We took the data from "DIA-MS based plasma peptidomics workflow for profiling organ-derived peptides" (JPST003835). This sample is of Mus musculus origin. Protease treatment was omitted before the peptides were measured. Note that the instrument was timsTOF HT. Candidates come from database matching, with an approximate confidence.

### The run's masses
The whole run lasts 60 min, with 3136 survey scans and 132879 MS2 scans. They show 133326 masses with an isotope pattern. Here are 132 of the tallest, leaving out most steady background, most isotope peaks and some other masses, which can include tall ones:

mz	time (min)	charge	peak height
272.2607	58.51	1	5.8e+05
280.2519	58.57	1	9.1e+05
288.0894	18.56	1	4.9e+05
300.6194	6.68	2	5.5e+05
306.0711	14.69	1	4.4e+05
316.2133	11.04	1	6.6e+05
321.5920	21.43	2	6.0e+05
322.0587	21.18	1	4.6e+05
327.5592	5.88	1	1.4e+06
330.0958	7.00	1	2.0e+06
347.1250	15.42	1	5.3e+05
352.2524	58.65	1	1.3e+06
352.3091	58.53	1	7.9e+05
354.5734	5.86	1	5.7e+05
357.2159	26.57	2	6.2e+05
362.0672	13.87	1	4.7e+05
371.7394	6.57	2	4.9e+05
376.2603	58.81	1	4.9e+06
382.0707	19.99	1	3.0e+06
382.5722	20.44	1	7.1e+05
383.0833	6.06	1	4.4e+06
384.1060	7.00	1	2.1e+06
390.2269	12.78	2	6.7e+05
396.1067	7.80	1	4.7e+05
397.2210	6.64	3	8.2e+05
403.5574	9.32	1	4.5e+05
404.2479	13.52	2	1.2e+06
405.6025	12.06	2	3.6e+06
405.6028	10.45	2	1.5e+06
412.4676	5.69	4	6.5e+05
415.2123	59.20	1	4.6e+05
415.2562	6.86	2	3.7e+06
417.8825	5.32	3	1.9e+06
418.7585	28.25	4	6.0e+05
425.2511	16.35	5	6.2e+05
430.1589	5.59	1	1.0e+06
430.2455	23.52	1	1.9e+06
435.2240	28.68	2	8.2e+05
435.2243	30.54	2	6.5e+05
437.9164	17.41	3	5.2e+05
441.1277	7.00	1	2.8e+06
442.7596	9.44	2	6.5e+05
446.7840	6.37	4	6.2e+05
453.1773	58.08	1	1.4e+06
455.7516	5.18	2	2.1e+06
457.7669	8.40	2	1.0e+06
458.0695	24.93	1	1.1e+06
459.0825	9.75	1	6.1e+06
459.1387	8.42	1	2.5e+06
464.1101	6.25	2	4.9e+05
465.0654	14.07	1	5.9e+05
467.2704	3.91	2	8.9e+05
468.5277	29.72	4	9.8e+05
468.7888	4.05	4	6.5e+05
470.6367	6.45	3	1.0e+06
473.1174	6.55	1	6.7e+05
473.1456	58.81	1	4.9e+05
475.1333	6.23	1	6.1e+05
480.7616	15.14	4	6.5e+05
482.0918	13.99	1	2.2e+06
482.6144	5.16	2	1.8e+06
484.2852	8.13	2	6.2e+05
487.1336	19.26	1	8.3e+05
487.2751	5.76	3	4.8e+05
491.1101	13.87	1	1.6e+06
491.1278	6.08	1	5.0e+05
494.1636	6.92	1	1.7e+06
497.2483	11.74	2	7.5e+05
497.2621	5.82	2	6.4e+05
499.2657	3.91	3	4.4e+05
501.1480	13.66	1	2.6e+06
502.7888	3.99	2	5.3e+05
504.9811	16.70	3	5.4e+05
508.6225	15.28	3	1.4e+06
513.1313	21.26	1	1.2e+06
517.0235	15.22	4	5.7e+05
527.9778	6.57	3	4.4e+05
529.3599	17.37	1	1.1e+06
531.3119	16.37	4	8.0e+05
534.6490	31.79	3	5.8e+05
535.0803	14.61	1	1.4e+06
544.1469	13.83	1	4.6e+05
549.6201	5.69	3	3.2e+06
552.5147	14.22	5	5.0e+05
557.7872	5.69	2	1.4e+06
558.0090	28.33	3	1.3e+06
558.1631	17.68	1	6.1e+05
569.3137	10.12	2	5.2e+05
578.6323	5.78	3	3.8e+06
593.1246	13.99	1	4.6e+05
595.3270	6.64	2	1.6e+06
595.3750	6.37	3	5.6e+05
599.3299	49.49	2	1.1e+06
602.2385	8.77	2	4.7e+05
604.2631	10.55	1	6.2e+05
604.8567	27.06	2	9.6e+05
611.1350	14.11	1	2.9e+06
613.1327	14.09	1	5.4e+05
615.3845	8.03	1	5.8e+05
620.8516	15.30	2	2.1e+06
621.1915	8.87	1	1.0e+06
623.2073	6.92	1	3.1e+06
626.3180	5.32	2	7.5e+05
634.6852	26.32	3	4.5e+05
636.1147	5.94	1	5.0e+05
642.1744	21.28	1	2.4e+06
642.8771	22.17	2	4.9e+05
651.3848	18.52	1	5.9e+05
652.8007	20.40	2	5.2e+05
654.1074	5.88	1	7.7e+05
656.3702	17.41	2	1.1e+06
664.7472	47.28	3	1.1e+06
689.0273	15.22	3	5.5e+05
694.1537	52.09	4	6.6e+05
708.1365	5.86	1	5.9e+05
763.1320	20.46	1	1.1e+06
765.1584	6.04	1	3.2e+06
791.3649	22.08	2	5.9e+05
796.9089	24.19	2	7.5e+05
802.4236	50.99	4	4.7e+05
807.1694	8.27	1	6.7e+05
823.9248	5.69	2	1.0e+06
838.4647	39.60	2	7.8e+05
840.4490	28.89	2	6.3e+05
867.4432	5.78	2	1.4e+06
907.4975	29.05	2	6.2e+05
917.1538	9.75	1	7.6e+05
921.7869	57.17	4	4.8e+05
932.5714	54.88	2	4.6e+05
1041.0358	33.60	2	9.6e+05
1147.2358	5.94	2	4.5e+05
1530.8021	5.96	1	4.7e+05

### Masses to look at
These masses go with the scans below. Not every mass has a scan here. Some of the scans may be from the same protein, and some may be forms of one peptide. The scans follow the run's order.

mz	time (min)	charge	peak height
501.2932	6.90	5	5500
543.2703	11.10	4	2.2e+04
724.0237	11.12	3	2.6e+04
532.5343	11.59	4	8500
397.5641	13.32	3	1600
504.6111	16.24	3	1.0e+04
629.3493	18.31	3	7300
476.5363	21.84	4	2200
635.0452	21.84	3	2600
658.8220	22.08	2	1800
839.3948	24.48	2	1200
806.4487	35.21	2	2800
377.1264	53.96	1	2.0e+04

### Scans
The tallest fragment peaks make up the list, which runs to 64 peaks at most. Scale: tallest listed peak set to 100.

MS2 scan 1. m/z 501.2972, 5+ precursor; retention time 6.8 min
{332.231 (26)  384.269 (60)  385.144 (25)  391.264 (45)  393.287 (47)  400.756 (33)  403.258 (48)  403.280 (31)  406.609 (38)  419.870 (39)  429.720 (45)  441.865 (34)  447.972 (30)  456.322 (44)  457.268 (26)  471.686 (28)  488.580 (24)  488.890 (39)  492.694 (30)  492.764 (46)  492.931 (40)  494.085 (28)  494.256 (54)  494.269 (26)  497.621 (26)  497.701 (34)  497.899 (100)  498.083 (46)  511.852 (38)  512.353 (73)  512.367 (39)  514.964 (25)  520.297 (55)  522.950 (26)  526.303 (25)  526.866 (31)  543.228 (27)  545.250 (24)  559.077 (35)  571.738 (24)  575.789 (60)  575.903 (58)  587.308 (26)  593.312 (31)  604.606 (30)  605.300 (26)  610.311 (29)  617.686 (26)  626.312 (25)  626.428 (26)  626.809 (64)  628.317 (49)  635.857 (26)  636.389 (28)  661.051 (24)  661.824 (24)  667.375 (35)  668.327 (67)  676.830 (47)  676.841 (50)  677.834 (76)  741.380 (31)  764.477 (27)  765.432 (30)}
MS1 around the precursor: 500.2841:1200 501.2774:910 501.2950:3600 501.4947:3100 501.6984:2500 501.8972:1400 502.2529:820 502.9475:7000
Explained peaks:
y10^2+: 575.789
y11^2+: 626.312
y12^2+: 676.830
y13^3+: 494.256
b7^2+: 391.264
b9^2+: 511.852
b10^2+: 575.903
b10^3+: 384.269
b11^2+: 626.428
y12-NH3^2+: 668.327
b6-NH3: 636.389
p-H2O^5+: 497.701
p-NH3^5+: 497.899
First choice: AIRRGVKLKKTTTNDRSAPRFS - 0.60

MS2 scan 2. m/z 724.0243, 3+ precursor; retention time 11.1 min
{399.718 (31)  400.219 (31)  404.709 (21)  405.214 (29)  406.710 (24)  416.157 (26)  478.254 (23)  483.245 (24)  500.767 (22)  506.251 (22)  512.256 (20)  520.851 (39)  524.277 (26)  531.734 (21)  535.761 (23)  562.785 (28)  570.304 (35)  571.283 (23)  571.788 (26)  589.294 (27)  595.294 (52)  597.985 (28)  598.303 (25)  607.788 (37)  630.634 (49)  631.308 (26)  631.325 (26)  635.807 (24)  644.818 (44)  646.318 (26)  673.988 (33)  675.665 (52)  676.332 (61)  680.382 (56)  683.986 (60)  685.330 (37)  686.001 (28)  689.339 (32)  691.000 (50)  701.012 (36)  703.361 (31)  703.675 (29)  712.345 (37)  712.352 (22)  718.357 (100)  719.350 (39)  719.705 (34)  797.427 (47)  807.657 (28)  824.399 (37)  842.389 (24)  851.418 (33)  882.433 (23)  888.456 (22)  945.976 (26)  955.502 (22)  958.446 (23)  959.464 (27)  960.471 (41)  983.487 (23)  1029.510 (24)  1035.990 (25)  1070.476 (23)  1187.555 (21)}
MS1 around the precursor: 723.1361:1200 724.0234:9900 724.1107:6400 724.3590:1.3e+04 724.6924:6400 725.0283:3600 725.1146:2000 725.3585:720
Explained peaks:
y4: 524.277
y5: 680.382
y7: 958.446
y8: 1029.510
y10: 1187.555
y11^2+: 644.818
b6: 570.304
b10: 882.433
b11: 983.487
b13^2+: 571.283
y4-H2O: 506.251
y11-H2O^2+: 635.807
b9-NH3^2+: 404.709
b11-H2O^2+: 483.245
b12-NH3^2+: 512.256
a11: 955.502
p-NH3^3+: 718.357
b13^2+ isotope: 571.788
First choice: APRSTGPGTGTGTAYDRKDYV - 0.90

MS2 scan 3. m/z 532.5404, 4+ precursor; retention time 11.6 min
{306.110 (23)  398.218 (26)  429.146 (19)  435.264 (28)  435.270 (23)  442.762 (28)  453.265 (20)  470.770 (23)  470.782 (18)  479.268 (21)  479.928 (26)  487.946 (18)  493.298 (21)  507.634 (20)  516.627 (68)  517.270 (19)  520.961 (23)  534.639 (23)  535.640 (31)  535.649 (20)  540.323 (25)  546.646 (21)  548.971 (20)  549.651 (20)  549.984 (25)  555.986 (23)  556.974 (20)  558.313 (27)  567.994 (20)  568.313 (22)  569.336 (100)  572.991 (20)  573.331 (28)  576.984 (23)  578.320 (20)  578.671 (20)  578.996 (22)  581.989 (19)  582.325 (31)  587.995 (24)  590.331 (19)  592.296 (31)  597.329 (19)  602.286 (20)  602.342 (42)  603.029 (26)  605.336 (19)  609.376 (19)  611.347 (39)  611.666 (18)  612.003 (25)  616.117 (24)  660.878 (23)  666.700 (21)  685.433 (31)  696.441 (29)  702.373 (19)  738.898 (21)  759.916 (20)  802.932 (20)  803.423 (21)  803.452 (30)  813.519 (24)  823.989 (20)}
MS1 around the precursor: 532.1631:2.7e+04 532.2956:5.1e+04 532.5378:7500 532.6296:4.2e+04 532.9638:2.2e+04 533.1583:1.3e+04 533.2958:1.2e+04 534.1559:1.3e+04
Explained peaks: nothing assigned
First choice: no reliable match

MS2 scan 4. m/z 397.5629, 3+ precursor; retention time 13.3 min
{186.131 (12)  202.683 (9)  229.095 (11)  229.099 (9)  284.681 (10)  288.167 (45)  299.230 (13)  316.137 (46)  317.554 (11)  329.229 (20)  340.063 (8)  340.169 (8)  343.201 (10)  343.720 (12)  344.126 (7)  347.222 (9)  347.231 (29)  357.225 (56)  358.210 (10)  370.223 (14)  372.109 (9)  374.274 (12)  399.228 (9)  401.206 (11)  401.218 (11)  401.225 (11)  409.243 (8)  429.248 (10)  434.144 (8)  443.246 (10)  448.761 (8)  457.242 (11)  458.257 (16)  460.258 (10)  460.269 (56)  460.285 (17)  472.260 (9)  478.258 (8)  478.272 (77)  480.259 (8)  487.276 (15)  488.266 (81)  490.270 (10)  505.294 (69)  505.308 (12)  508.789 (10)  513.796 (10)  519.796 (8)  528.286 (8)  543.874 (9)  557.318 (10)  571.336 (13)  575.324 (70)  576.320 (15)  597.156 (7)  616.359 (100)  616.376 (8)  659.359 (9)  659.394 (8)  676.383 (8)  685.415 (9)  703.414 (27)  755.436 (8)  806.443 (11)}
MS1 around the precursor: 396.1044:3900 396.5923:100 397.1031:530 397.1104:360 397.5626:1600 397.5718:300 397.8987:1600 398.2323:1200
Explained peaks:
y3: 347.231
y4: 478.272
y5: 575.324
y5^2+: 288.167
y6: 703.414
b3: 357.225
b4: 488.266
b5: 616.359
y4-H2O: 460.258
y5-H2O: 557.318
y6-H2O: 685.415
y9-H2O^2+: 508.789
b8-H2O^2+: 457.242
a3: 329.229
a4: 460.269
int. PM: 229.099
First choice: RSIMKPMSLK - 0.99

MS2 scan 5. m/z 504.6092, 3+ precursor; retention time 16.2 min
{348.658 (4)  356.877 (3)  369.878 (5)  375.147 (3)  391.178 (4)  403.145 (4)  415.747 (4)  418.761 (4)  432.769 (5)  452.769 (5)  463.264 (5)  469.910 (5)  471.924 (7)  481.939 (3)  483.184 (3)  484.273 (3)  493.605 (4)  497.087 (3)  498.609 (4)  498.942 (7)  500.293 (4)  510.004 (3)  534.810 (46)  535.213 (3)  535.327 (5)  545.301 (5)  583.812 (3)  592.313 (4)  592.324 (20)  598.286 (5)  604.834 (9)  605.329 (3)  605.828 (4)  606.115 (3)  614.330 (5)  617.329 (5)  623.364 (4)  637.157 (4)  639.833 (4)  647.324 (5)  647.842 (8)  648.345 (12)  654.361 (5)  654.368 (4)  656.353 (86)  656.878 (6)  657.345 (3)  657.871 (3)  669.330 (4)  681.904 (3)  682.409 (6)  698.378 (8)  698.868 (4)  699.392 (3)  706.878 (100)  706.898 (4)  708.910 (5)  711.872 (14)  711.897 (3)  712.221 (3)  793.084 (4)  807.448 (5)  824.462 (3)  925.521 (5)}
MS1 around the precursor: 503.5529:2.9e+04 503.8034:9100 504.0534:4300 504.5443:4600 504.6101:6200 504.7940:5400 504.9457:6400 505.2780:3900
Explained peaks:
y2: 391.178
y8^2+: 534.810
y9^2+: 592.324
y10^2+: 656.353
y11^2+: 706.878
b11^2+: 654.361
y9-NH3^2+: 583.812
y10-NH3^2+: 647.842
p-H2O^3+: 498.609
p-H2O^3+ isotope: 498.942
y10-NH3^2+ isotope: 648.345
First choice: VTQDPARKKPWW - 0.99

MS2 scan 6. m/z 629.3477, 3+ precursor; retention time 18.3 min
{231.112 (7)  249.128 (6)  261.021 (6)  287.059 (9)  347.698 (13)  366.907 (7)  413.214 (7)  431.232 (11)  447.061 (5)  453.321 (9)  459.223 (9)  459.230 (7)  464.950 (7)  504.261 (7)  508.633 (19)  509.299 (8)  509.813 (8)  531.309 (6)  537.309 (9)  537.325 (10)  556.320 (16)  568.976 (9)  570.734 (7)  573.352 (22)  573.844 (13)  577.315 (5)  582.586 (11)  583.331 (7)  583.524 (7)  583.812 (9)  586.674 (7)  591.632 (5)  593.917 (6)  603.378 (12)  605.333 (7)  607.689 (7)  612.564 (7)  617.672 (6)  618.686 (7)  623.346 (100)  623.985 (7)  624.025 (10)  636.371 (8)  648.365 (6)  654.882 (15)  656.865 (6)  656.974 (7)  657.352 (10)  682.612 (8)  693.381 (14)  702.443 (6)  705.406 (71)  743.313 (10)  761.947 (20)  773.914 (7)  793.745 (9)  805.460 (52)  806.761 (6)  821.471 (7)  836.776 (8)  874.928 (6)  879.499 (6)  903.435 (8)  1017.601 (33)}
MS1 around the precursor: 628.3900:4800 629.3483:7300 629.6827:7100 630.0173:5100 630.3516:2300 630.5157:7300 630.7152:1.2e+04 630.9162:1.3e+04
Explained peaks:
y6: 556.320
y7: 693.381
y8: 821.471
y10: 1017.601
y10^2+: 509.299
y11^2+: 573.352
y12^2+: 654.882
y13^2+: 705.406
y14^2+: 761.947
y15^2+: 805.460
y15^3+: 537.309
b4-H2O: 459.223
b11-H2O^2+: 656.865
b11-NH3^2+: 657.352
a2: 249.128
p-H2O^3+: 623.346
int. KPVK: 453.321
First choice: EFSITYKPVKHGRPGIG - 0.99

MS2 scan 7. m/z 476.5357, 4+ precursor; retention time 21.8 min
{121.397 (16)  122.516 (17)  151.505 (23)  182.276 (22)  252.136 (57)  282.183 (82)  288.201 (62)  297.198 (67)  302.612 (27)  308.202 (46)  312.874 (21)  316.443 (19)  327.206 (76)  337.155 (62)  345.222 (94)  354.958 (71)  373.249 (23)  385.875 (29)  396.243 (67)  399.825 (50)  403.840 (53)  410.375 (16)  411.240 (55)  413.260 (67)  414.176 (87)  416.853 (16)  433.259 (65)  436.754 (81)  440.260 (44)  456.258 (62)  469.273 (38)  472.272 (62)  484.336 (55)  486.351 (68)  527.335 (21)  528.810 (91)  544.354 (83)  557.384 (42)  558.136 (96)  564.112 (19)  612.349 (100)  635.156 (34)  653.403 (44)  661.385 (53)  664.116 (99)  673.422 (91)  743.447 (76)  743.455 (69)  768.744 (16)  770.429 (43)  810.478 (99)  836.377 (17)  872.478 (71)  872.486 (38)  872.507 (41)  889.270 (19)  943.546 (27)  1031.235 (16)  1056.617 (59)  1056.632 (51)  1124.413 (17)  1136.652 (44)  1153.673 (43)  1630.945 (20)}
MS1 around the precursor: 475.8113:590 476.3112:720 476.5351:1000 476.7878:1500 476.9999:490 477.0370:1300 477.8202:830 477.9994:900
Explained peaks:
y2: 288.201
y3: 345.222
y5: 544.354
y6^2+: 308.202
y8: 743.455
y9: 872.486
y9^2+: 436.754
y10: 943.546
y10^2+: 472.272
y11: 1056.617
y11^2+: 528.810
y12: 1153.673
y14^2+: 661.385
b7: 653.403
b7^2+: 327.206
y5-NH3: 527.335
y12-NH3: 1136.652
int. PLA: 282.183
First choice: AIKPTAAPPLAEAGAAKGLR - 0.99

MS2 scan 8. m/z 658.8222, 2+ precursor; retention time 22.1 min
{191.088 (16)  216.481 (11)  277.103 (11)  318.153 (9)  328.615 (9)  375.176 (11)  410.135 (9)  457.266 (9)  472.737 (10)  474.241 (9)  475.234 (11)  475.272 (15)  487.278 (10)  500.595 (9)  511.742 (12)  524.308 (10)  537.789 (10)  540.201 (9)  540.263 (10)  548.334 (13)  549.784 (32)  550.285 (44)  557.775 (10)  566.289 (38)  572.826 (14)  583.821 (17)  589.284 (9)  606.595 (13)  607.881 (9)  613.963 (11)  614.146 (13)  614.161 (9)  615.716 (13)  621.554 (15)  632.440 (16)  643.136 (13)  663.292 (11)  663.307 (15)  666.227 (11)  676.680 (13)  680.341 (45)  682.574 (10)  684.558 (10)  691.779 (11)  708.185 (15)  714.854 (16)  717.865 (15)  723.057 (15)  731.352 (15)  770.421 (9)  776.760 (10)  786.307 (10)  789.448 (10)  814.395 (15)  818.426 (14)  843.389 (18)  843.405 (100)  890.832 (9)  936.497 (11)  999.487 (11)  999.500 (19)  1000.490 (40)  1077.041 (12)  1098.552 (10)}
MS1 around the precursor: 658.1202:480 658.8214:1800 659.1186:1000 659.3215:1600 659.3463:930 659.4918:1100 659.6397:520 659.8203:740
Explained peaks:
y5: 566.289
y6: 680.341
y7: 843.405
y9: 999.487
y10: 1098.552
y10^2+: 549.784
b3: 318.153
b4: 375.176
b5: 474.241
y6-NH3: 663.307
a2: 191.088
First choice: SMVGVYNGKTFN - 0.99

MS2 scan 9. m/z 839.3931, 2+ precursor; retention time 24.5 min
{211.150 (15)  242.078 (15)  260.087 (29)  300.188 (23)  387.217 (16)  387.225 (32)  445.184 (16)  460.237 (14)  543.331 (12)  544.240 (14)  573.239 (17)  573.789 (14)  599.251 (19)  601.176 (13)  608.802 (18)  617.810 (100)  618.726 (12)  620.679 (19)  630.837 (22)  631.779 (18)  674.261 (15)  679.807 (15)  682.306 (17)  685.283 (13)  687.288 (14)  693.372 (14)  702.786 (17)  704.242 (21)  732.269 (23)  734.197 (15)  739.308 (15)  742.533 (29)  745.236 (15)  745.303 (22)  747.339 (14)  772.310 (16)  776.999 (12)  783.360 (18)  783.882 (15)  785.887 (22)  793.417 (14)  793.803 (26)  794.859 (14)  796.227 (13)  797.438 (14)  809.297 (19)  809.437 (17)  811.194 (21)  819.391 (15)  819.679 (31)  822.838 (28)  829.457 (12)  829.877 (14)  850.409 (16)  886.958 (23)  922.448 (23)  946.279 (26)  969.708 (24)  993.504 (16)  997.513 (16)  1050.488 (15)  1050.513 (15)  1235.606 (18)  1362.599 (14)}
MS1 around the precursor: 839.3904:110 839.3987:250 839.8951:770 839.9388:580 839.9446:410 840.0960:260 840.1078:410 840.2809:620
Explained peaks:
y3: 300.188
y4: 387.225
y5: 543.331
y7: 793.417
y8: 922.448
y9: 993.504
y12^2+: 617.810
y15^2+: 747.339
b8: 685.283
b16^2+: 794.859
y12-H2O^2+: 608.802
int. SGD-H2O: 242.078
int. SGD: 260.087
First choice: [+42.0106]-AASGDPGSAESYRSPLA - 0.99

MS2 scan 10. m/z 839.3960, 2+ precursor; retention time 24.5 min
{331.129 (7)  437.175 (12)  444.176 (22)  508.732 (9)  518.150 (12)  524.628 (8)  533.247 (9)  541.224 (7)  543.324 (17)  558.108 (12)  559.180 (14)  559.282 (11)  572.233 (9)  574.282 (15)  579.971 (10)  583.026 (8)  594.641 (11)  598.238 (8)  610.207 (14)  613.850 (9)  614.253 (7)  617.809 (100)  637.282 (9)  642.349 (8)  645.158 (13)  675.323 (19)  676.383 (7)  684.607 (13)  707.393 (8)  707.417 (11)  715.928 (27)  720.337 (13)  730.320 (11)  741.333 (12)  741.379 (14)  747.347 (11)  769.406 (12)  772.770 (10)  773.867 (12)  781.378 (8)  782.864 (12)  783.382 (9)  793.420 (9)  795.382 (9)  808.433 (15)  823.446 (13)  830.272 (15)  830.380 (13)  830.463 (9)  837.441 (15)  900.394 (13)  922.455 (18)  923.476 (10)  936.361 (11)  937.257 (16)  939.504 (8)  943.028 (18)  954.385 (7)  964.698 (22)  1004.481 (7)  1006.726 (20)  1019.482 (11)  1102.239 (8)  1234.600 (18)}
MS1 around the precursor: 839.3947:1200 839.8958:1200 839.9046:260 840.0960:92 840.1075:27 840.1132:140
The same precursor as scan 9 and at about the same time. Shared peaks include that scan's y5, y7, y8, y12^2+ and y15^2+.
Explained peaks:
y5: 543.324
y7: 793.420
y8: 922.455
y12: 1234.600
y12^2+: 617.809
y13^2+: 675.323
y15^2+: 747.347
y16^2+: 782.864
b5: 444.176
b6: 541.224
b7: 598.238
y16-H2O^2+: 773.867
b11-H2O: 954.385
b13-H2O^2+: 637.282
p-H2O^2+: 830.380
First choice: [+42.0106]-AASGDPGSAESYRSPLA - 0.99

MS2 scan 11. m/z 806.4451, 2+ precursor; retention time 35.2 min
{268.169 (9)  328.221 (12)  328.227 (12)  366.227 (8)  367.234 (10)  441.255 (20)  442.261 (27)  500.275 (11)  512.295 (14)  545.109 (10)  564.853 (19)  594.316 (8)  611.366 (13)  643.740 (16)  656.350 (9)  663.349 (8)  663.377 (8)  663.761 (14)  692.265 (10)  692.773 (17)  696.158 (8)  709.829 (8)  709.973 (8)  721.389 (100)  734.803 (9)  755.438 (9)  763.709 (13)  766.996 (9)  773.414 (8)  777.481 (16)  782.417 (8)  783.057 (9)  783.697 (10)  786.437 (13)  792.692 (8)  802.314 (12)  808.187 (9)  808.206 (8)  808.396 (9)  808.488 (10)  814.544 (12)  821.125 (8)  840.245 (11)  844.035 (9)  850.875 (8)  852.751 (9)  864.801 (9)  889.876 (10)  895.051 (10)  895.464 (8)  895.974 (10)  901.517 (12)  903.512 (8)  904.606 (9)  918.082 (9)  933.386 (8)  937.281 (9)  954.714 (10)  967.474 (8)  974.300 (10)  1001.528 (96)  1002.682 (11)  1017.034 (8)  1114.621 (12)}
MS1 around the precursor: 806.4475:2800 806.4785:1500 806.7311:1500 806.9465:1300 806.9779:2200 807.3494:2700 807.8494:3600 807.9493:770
Explained peaks:
y10: 1001.528
y11: 1114.621
y14^2+: 721.389
b3: 268.169
b4: 367.234
b6: 611.366
int. PVMI: 441.255
First choice: AVPVMIPAQSKDGSIV - 0.90

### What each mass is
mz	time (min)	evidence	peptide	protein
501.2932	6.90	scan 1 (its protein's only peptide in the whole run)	AIRRGVKLKKTTTNDRSAPRFS (uncertain)	Mtss1, if the peptide is right (rests on one peptide)
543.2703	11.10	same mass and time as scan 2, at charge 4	APRSTGPGTGTGTAYDRKDYV	Cldn3
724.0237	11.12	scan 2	APRSTGPGTGTGTAYDRKDYV	Cldn3
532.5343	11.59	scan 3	no label	-
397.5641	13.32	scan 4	RSIMKPMSLK	Haao
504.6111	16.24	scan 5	VTQDPARKKPWW	Haao
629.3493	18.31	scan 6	EFSITYKPVKHGRPGIG	Rps15
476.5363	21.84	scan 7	AIKPTAAPPLAEAGAAKGLR	Dlst
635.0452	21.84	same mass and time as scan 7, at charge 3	AIKPTAAPPLAEAGAAKGLR	Dlst
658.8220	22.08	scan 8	SMVGVYNGKTFN	Rps15
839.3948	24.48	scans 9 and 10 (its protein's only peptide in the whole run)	[+42.0106]-AASGDPGSAESYRSPLA	Adsl (rests on one peptide)
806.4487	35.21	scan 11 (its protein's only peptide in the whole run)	AVPVMIPAQSKDGSIV	Cxadr (rests on one peptide)
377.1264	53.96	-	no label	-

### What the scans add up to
- Scans 4 and 5: 2 peptides of 3-hydroxyanthranilate 3,4-dioxygenase (Haao, Q78JT3). These scans cover residues 175-184 and 275-286 of its 286 residues.
- Scans 6 and 8: 2 peptides of Small ribosomal subunit protein uS19 (Rps15, P62843). These scans cover residues 92-103 and 118-134 of its 145 residues.